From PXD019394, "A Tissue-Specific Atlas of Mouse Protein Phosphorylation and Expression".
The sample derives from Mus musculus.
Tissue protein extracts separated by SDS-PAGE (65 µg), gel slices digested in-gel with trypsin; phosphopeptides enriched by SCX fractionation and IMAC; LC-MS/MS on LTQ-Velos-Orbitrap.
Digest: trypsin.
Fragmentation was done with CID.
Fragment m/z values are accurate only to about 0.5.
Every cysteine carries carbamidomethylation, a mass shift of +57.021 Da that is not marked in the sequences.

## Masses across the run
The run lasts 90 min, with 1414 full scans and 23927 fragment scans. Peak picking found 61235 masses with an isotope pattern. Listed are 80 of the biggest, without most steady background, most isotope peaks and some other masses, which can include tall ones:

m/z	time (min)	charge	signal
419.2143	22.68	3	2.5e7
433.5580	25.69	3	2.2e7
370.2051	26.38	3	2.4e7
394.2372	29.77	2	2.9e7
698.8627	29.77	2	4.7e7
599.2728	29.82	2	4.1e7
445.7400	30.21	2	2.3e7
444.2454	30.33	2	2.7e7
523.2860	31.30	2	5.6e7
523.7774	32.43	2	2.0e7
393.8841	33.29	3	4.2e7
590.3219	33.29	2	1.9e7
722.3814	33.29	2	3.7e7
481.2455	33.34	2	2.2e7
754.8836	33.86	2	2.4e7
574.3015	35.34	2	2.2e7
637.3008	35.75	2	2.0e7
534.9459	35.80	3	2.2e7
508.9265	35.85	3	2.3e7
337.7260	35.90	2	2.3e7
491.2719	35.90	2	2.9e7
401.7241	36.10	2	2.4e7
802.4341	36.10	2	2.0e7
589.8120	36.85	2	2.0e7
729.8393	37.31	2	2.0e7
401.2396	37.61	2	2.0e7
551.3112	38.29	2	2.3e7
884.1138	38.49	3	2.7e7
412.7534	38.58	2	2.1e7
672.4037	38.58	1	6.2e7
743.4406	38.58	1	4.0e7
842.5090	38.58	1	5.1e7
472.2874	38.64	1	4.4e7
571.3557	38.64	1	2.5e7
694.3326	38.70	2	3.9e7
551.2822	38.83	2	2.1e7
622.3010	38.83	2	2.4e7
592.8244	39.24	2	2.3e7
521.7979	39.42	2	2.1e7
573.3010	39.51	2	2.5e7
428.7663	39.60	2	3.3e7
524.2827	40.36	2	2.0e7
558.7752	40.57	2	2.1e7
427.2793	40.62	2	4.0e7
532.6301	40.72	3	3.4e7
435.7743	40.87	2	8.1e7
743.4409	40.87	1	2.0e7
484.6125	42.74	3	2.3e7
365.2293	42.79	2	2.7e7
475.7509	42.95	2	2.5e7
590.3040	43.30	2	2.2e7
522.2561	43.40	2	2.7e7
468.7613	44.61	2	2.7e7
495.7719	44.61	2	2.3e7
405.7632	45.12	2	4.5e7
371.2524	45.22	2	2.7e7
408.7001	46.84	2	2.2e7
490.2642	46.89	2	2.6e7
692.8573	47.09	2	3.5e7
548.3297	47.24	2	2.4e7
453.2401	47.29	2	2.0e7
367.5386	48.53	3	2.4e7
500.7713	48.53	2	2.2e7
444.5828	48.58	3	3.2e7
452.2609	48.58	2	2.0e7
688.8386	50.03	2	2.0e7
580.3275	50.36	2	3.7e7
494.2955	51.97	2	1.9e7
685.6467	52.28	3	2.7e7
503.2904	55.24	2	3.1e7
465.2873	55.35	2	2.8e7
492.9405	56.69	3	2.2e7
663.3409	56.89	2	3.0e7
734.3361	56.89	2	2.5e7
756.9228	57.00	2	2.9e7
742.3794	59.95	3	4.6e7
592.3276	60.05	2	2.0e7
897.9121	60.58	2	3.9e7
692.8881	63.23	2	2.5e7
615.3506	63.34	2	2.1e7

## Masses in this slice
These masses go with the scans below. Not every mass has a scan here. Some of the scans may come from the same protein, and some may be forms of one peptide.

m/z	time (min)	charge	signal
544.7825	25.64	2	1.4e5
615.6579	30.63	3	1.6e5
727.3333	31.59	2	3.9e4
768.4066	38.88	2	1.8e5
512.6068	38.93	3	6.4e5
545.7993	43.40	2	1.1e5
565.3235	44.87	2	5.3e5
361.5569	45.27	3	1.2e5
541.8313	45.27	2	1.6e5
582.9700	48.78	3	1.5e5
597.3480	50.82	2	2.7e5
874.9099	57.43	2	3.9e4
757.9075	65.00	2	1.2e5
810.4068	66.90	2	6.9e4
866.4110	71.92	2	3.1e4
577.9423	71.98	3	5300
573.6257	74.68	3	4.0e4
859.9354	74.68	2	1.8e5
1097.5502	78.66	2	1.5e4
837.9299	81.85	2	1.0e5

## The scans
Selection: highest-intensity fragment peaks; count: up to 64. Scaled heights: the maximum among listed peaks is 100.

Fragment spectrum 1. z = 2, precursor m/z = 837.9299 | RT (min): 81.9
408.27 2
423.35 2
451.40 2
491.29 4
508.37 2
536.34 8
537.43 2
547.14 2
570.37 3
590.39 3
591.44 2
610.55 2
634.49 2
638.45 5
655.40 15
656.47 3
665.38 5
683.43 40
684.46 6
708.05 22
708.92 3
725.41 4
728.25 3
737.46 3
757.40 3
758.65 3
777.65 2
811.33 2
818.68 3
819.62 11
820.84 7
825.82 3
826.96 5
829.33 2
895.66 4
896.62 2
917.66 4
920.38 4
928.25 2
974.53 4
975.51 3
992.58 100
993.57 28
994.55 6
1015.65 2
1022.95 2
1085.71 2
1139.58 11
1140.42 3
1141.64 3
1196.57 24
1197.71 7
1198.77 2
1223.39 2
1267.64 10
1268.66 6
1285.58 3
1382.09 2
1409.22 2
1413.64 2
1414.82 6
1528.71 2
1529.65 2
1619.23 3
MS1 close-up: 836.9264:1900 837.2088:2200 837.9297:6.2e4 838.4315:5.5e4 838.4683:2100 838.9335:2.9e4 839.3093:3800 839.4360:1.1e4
Possible sequences:
1. FLFAGFPGTFSLQDK [0.99]
Explained peaks: 408.27 (b3); 451.40 (a4); 508.37 (a5); 536.34 (b5); 537.43 (b5 isotope); 570.37 (y10++); 590.39 (y5); 634.49 (y12++); 655.40 (a6); 665.38 (b6-H2O); 683.43 (b6); 684.46 (b6 isotope); 708.05 (y13++); 737.46 (y6); 819.62 (b8-H2O); 895.66 (y8); 896.62 (y8 isotope); 920.38 (b9-H2O); 974.53 (y9-H2O); 992.58 (y9); 993.57 (y9 isotope); 1085.71 (b10); 1139.58 (y10); 1140.42 (y10 isotope); 1196.57 (y11); 1197.71 (y11 isotope); 1267.64 (y12); 1268.66 (y12 isotope); 1285.58 (b12); 1413.64 (b13); 1414.82 (y13); 1528.71 (b14); 1529.65 (b14 isotope)

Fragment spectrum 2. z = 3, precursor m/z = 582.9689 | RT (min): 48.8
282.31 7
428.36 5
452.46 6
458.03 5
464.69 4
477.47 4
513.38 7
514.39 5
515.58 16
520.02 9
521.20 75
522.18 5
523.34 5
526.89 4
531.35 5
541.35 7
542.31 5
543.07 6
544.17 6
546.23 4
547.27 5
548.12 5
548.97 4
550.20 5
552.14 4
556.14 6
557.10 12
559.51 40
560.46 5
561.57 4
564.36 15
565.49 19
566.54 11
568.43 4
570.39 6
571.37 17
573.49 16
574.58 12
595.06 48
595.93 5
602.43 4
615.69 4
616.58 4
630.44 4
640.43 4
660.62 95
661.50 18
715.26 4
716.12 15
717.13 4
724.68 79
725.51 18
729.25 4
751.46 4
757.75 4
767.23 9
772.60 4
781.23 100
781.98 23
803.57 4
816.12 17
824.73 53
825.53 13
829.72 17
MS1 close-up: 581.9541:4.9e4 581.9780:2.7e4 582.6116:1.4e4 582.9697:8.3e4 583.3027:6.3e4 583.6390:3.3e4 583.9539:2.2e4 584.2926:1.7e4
Possible sequences:
1. VSLQMASVQYVHTQR [0.99]
Explained peaks: 428.36 (b4); 521.20 (y13+++); 559.51 (y9++); 595.06 (y10++); 630.44 (b6); 640.43 (y5); 660.62 (y11++); 724.68 (y12++); 781.23 (y13++); 824.73 (y14++)

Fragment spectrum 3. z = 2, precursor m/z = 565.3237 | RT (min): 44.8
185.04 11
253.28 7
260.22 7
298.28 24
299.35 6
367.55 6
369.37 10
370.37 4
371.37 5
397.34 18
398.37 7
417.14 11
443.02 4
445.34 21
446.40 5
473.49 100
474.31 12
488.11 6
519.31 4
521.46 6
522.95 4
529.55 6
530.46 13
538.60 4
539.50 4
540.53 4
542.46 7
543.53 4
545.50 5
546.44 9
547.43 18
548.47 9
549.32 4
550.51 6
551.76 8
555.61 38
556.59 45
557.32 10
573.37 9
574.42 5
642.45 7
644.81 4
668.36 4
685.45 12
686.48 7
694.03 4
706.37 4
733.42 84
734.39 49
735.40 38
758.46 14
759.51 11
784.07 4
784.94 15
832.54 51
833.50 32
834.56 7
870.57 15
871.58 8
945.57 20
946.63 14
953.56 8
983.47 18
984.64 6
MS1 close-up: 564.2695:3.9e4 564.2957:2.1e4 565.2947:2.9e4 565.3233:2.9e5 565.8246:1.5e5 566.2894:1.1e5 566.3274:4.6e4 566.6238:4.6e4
Possible sequences:
1. ALLVCQGQLK [0.99]
Explained peaks: 185.04 (b2); 260.22 (y2); 298.28 (b3); 369.37 (a4); 371.37 (y3-NH3); 397.34 (b4); 445.34 (y4); 446.40 (y4 isotope); 473.49 (y8++); 556.59 (precursor-H2O++); 557.32 (b5); 573.37 (y5); 668.36 (b6-NH3); 685.45 (b6); 733.42 (y6); 734.39 (y6 isotope); 832.54 (y7); 833.50 (y7 isotope); 870.57 (b8); 871.58 (b8 isotope); 945.57 (y8); 946.63 (y8 isotope); 983.47 (b9); 984.64 (b9 isotope)

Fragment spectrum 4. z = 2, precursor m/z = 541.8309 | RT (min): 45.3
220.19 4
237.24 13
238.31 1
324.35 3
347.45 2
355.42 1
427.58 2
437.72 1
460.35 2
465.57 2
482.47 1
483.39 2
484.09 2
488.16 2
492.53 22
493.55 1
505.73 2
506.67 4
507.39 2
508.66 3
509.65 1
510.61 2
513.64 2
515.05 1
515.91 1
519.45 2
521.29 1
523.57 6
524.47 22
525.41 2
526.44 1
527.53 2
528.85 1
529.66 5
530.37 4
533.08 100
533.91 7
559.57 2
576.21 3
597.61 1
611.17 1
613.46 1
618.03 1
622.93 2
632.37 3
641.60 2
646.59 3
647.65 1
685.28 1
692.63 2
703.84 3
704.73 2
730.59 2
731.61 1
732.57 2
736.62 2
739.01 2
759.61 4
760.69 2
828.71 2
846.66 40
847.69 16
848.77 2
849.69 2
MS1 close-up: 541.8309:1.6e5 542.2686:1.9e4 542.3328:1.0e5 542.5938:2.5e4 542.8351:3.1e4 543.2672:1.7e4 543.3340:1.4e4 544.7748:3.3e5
Possible sequences:
1. VHSLSLVLSK [0.99]
Explained peaks: 237.24 (b2); 324.35 (b3); 347.45 (y3); 492.53 (y9++); 507.39 (b5-NH3); 524.47 (b5); 525.41 (b5 isotope); 533.08 (precursor-H2O++); 646.59 (y6); 647.65 (y6 isotope); 759.61 (y7); 760.69 (y7 isotope); 828.71 (y8-H2O); 846.66 (y8); 847.69 (y8 isotope)

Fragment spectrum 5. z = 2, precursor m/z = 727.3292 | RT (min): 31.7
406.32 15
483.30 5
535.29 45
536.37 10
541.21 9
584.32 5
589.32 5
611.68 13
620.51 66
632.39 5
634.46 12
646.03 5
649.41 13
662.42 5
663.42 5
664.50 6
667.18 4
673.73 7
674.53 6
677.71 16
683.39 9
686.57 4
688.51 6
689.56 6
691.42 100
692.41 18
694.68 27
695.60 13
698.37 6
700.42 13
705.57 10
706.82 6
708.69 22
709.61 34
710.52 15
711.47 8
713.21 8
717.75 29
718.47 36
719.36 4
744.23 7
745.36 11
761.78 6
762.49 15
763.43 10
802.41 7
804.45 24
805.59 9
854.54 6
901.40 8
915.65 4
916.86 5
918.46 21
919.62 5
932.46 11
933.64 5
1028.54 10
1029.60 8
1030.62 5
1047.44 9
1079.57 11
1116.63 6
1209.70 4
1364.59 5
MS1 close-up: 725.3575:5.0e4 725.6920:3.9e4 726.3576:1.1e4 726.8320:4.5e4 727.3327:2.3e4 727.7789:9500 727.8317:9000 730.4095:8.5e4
Possible sequences:
1. VNCM[Oxidation]QLGVESSGR isolated at M+1 [0.99]
Explained peaks: 406.32 (y4); 535.29 (y5); 536.37 (y5 isotope); 620.51 (y11++); 632.39 (b5-NH3); 634.46 (y6); 649.41 (b5); 677.71 (y12++); 691.42 (y7); 692.41 (y7 isotope); 717.75 (precursor-H2O++); 745.36 (b6-NH3); 762.49 (b6); 763.43 (b6 isotope); 802.41 (b7-NH3); 804.45 (y8); 805.59 (y8 isotope); 901.40 (b8-NH3); 918.46 (b8); 919.62 (b8 isotope); 932.46 (y9); 933.64 (y9 isotope); 1047.44 (b9); 1079.57 (y10); 1116.63 (b10-H2O)

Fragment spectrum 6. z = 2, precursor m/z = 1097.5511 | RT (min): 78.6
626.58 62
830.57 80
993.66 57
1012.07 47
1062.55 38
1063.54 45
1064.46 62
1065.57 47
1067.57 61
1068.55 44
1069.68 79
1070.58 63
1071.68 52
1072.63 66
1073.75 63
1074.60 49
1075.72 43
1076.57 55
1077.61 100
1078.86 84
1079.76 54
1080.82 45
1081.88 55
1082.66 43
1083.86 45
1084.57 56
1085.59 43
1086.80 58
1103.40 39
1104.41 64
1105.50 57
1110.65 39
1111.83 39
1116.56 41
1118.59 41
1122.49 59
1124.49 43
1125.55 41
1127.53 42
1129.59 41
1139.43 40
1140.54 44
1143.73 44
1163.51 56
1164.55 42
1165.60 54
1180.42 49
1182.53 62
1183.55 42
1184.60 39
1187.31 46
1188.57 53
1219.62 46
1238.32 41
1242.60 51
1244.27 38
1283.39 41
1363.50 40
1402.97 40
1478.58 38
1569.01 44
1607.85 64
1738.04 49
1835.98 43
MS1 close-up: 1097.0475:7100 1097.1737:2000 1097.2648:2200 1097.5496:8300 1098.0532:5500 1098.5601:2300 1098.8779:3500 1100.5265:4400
Possible sequences:
1. EPFVLEENEIYGFGLPSPR isolated at M+1 [0.55]
Explained peaks: 626.58 (y6); 830.57 (y8); 993.66 (y9); 1607.85 (y14); 1738.04 (b15)

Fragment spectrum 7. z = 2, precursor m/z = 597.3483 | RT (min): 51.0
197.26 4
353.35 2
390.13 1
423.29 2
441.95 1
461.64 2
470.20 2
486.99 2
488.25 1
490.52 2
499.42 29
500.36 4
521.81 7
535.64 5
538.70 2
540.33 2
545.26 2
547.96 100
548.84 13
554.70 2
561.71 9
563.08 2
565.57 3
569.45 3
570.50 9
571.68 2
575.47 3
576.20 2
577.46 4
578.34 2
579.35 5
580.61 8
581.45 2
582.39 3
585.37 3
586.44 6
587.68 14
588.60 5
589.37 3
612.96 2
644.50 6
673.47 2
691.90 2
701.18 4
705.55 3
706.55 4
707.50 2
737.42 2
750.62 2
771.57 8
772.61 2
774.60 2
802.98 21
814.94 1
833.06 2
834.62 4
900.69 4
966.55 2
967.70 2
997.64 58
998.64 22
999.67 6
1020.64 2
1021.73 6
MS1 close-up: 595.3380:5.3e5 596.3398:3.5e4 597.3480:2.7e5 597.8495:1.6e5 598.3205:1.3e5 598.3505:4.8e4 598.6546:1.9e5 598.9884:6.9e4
Possible sequences:
1. VPPEGLLQNVK [0.99]
Explained peaks: 197.26 (b2); 499.42 (y9++); 547.96 (y10++); 575.47 (b6-H2O); 706.55 (b7); 707.50 (b7 isotope); 771.57 (y7); 772.61 (y7 isotope); 834.62 (b8); 900.69 (y8); 997.64 (y9); 998.64 (y9 isotope)

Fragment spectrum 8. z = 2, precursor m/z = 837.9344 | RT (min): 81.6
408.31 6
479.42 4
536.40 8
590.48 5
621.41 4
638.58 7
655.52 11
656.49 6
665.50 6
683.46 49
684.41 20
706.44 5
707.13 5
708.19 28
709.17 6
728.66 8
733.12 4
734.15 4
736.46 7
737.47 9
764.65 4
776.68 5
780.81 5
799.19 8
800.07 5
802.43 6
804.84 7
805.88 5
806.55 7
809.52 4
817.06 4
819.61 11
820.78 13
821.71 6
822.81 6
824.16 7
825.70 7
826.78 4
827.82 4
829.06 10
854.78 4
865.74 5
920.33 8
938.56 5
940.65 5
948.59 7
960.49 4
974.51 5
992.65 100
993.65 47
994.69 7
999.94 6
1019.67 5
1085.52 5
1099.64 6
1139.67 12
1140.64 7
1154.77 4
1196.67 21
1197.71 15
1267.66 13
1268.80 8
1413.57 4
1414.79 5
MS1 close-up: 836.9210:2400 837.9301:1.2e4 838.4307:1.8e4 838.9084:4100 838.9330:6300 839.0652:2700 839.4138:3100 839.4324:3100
Same precursor as scan 1 and at about the same time. Shared peaks include that scan's y5, y6, y9, y10, y11, y12, y13 and y13++.
Possible sequences:
1. FLFAGFPGTFSLQDK [0.90]
Explained peaks: 408.31 (b3); 479.42 (b4); 536.40 (b5); 590.48 (y5); 655.52 (a6); 665.50 (b6-H2O); 683.46 (b6); 684.41 (b6 isotope); 708.19 (y13++); 737.47 (y6); 809.52 (a8); 819.61 (b8-H2O); 829.06 (precursor-H2O++); 938.56 (b9); 974.51 (y9-H2O); 992.65 (y9); 993.65 (y9 isotope); 1085.52 (b10); 1139.67 (y10); 1140.64 (y10 isotope); 1196.67 (y11); 1197.71 (y11 isotope); 1267.66 (y12); 1268.80 (y12 isotope); 1414.79 (y13)

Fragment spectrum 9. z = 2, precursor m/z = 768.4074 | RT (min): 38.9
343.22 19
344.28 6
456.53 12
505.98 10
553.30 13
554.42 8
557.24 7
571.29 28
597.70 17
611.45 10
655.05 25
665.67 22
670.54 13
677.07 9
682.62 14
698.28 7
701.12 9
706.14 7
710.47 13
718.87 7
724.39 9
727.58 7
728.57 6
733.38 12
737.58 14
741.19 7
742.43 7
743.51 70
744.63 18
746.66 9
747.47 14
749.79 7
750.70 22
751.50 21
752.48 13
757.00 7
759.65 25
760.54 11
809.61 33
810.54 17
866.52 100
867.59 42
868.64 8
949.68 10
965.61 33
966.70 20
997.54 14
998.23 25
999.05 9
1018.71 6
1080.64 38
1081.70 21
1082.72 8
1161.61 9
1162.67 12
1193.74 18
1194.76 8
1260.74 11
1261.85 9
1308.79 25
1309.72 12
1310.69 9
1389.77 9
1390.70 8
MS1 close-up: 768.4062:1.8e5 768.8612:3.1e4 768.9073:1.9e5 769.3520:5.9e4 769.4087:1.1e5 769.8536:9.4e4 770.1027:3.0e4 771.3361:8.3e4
Possible sequences:
1. VQDIDVGPTHVVEK [0.99]
Explained peaks: 343.22 (b3); 553.30 (b5-H2O); 571.29 (b5); 611.45 (y5); 655.05 (y12++); 670.54 (b6); 718.87 (y13++); 727.58 (b7); 759.65 (precursor-H2O++); 809.61 (y7); 810.54 (y7 isotope); 866.52 (y8); 867.59 (y8 isotope); 965.61 (y9); 966.70 (y9 isotope); 1080.64 (y10); 1081.70 (y10 isotope); 1161.61 (b11); 1193.74 (y11); 1194.76 (y11 isotope); 1260.74 (b12); 1261.85 (b12 isotope); 1308.79 (y12); 1309.72 (y12 isotope); 1389.77 (b13); 1390.70 (b13 isotope)

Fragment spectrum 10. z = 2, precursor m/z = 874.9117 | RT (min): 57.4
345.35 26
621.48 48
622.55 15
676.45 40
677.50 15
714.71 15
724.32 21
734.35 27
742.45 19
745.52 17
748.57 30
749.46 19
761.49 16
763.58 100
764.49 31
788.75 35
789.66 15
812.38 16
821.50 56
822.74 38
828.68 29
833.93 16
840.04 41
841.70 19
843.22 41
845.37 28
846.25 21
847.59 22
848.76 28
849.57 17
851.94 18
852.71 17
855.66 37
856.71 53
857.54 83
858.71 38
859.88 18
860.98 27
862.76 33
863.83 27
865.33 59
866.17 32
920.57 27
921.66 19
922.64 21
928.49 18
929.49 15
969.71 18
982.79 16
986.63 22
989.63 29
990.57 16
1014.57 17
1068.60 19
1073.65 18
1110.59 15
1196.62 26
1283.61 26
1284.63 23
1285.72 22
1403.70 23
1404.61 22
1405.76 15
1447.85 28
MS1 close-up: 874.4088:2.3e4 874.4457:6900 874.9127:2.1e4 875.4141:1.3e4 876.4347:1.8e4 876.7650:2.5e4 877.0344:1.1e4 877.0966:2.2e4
Possible sequences:
1. TAEYSEM[Oxidation]VSLFETPK isolated at M+1 [0.99]
Explained peaks: 345.35 (y3); 621.48 (y5); 622.55 (y5 isotope); 734.35 (y6); 788.75 (y13++); 821.50 (y7); 865.33 (precursor-H2O++); 920.57 (y8); 921.66 (y8 isotope); 1014.57 (b9); 1196.62 (y10); 1283.61 (y11); 1284.63 (y11 isotope); 1403.70 (b12); 1404.61 (b12 isotope)

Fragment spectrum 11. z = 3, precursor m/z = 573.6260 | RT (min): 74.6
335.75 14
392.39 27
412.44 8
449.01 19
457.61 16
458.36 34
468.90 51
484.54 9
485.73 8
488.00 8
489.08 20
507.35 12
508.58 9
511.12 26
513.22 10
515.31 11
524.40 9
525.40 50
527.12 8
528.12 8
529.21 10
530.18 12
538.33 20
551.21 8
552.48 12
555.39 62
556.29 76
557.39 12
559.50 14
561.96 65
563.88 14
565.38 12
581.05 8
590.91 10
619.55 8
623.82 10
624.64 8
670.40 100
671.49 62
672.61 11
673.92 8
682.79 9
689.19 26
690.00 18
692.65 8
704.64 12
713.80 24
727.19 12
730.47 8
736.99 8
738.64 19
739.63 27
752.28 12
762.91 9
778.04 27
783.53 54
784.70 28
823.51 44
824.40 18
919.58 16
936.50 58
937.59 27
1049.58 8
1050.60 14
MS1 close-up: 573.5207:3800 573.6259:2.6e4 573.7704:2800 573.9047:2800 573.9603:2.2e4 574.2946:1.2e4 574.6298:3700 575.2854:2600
Possible sequences:
1. FTTSGEEALIFQTFK [0.90]
Explained peaks: 392.39 (y6++); 412.44 (b8++); 449.01 (y7++); 468.90 (b9++); 484.54 (y8++); 525.40 (b10++); 670.40 (y5); 752.28 (b7); 783.53 (y6); 784.70 (y6 isotope); 823.51 (b8); 824.40 (b8 isotope); 936.50 (b9); 937.59 (b9 isotope); 1049.58 (b10)

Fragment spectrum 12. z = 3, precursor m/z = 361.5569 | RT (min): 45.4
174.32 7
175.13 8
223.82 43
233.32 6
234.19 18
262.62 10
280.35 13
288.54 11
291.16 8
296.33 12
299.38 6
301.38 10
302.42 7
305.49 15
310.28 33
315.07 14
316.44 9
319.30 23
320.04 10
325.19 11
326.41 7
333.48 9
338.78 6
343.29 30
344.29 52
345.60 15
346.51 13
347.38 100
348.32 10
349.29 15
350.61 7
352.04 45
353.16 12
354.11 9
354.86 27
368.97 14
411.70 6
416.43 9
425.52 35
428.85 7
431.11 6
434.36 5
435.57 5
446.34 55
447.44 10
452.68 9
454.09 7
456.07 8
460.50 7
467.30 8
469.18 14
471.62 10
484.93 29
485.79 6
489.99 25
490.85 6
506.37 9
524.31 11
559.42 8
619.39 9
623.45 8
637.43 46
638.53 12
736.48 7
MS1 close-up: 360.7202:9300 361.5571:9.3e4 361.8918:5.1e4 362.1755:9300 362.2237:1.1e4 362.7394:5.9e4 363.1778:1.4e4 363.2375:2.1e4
Possible sequences:
1. VHSLSLVLSK [0.98]
Explained peaks: 174.32 (y3++); 223.82 (y4++); 234.19 (y2); 262.62 (b5++); 280.35 (y5++); 310.28 (b6-H2O++); 319.30 (b6++); 347.38 (y3); 368.97 (b7++); 416.43 (b8-H2O++); 425.52 (b8++); 446.34 (y4); 447.44 (y4 isotope); 469.18 (b9++); 524.31 (b5); 559.42 (y5); 637.43 (b6); 638.53 (b6 isotope); 736.48 (b7)

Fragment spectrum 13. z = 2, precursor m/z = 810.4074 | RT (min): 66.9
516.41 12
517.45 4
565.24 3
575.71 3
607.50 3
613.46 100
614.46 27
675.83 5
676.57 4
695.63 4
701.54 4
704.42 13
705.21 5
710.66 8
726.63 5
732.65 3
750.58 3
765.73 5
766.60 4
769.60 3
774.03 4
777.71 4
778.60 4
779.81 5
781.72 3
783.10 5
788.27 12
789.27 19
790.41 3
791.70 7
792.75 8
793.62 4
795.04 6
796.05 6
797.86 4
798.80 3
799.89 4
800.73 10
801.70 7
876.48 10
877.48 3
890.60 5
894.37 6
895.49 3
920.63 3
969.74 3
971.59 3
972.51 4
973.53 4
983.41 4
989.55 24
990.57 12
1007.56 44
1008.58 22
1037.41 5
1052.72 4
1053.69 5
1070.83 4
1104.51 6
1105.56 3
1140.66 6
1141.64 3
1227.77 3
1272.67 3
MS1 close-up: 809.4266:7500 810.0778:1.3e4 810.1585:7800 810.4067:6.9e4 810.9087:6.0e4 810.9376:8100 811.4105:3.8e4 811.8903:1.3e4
Possible sequences:
1. ISFSDTDQLPPPFR [0.99]
Explained peaks: 516.41 (y4); 517.45 (y4 isotope); 613.46 (y5); 614.46 (y5 isotope); 726.63 (y6); 876.48 (b8-H2O); 894.37 (b8); 895.49 (b8 isotope); 969.74 (y8); 989.55 (b9-H2O); 1007.56 (b9); 1008.58 (b9 isotope); 1052.72 (y9-H2O); 1053.69 (y9-NH3); 1104.51 (b10); 1105.56 (b10 isotope); 1272.67 (y11)

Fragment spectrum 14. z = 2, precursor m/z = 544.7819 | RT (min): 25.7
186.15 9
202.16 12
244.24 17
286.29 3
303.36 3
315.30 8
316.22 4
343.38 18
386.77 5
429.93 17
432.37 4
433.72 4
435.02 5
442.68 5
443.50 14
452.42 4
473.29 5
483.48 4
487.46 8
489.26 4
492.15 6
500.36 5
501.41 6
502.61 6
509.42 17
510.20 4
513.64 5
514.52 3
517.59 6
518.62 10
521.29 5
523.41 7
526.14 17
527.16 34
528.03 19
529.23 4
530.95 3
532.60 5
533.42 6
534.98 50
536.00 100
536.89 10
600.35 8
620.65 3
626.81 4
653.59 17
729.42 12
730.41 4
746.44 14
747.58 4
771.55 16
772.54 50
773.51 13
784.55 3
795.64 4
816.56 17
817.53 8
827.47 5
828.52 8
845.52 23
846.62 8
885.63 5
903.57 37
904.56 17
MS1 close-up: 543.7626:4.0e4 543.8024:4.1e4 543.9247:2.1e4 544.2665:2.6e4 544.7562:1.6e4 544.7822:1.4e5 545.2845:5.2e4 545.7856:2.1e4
Possible sequences:
1. NASSESAVVPK [0.99]
Explained peaks: 186.15 (b2); 244.24 (y2); 343.38 (y3); 443.50 (y9-H2O++); 452.42 (y9++); 489.26 (b5); 536.00 (precursor-H2O++); 729.42 (y7 or b8-NH3); 746.44 (b8); 747.58 (b8 isotope); 816.56 (y8); 817.53 (y8 isotope); 827.47 (b9-H2O); 828.52 (b9-NH3); 845.52 (b9); 846.62 (b9 isotope); 885.63 (y9-H2O); 903.57 (y9); 904.56 (y9 isotope)

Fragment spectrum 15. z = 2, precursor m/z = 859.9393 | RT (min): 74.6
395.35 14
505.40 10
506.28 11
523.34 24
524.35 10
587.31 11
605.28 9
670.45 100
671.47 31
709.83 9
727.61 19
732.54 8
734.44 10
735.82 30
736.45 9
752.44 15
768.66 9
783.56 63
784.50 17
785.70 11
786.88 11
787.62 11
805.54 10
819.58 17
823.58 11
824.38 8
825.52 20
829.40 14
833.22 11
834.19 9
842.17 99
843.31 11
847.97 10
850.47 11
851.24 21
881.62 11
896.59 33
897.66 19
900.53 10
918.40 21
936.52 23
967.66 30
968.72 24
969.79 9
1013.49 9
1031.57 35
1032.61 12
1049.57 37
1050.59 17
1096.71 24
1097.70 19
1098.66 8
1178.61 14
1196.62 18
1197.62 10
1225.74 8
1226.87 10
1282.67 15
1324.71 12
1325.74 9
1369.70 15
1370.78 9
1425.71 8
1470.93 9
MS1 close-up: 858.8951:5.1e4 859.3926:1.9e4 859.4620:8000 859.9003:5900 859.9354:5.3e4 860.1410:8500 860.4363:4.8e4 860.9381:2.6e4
Same neutral mass as scan 11, at another charge and at about the same time. Recurring here: scan 11's b7, b9, b10, y5 and y6.
Possible sequences:
1. FTTSGEEALIFQTFK [0.99]
Explained peaks: 395.35 (y3); 506.28 (y4-NH3); 523.34 (y4); 524.35 (y4 isotope); 605.28 (b6-H2O); 670.45 (y5); 671.47 (y5 isotope); 734.44 (b7-H2O); 752.44 (b7); 783.56 (y6); 784.50 (y6 isotope); 851.24 (precursor-H2O++); 896.59 (y7); 897.66 (y7 isotope); 918.40 (b9-H2O); 936.52 (b9); 967.66 (y8); 1031.57 (b10-H2O); 1032.61 (b10-H2O isotope); 1049.57 (b10); 1050.59 (b10 isotope); 1096.71 (y9); 1097.70 (y9 isotope); 1178.61 (b11-H2O); 1196.62 (b11); 1197.62 (b11 isotope); 1225.74 (y10); 1282.67 (y11); 1324.71 (b12); 1325.74 (b12 isotope); 1369.70 (y12); 1370.78 (y12 isotope); 1425.71 (b13); 1470.93 (y13)

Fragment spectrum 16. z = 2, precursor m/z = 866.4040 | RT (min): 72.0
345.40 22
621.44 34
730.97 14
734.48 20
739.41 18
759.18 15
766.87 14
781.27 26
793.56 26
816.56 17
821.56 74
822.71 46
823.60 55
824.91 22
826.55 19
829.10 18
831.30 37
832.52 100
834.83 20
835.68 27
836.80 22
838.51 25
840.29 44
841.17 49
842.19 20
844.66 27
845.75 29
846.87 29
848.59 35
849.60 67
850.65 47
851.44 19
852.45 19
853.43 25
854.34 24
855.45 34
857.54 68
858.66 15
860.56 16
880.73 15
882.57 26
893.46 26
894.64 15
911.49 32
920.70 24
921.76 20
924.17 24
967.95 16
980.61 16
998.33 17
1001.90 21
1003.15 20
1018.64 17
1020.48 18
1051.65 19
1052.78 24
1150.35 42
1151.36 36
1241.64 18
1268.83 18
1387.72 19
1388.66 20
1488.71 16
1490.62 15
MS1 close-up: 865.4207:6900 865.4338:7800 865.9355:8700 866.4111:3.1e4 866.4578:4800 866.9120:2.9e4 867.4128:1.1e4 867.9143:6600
Possible sequences:
1. TAEYSEMVSLFETPK [0.90]
Explained peaks: 345.40 (y3); 621.44 (y5); 734.48 (y6); 821.56 (y7); 822.71 (y7 isotope); 857.54 (precursor-H2O++); 893.46 (b8-H2O); 894.64 (b8-H2O isotope); 911.49 (b8); 920.70 (y8); 980.61 (b9-H2O); 998.33 (b9); 1051.65 (y9); 1387.72 (b12); 1388.66 (b12 isotope); 1488.71 (b13)

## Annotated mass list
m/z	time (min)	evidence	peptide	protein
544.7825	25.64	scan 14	NASSESAVVPK	Vps13d
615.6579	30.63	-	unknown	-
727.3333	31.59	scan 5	VNCM[Oxidation]QLGVESSGR isolated at M+1	Vps13d
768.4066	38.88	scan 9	VQDIDVGPTHVVEK	Vps13d
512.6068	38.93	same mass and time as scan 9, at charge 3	VQDIDVGPTHVVEK	Vps13d
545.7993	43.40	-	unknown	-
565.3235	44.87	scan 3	ALLVCQGQLK	Vps13d
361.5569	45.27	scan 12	VHSLSLVLSK	Vps13d
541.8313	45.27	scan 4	VHSLSLVLSK	Vps13d
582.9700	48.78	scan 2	VSLQMASVQYVHTQR	Vps13d
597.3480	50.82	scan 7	VPPEGLLQNVK	Vps13d
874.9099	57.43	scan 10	TAEYSEM[Oxidation]VSLFETPK isolated at M+1	Vps13d
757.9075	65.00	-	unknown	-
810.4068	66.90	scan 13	ISFSDTDQLPPPFR	Vps13d
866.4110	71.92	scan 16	TAEYSEMVSLFETPK	Vps13d
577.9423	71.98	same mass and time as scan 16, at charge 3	TAEYSEMVSLFETPK	Vps13d
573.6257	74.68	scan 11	FTTSGEEALIFQTFK	Vps13d
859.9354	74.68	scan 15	FTTSGEEALIFQTFK	Vps13d
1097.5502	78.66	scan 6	EPFVLEENEIYGFGLPSPR isolated at M+1 (uncertain)	Vps13d, if the peptide is right
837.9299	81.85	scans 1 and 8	FLFAGFPGTFSLQDK	Vps13d

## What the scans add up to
- Scans 1, 2, 3, 4, 5, 7, 8, 9, 10, 11, 12, 13, 14, 15 and 16: 11 peptides of Vacuolar protein sorting 13D (Vps13d, B1ART2). These scans cover residues 839-852, 962-974, 1334-1348, 1847-1857, 1880-1889, 1938-1952, 1968-1982, 2059-2073, 2433-2443, 2658-2667 and 3506-3519 of its 4390 residues. Scan 6 may belong here too.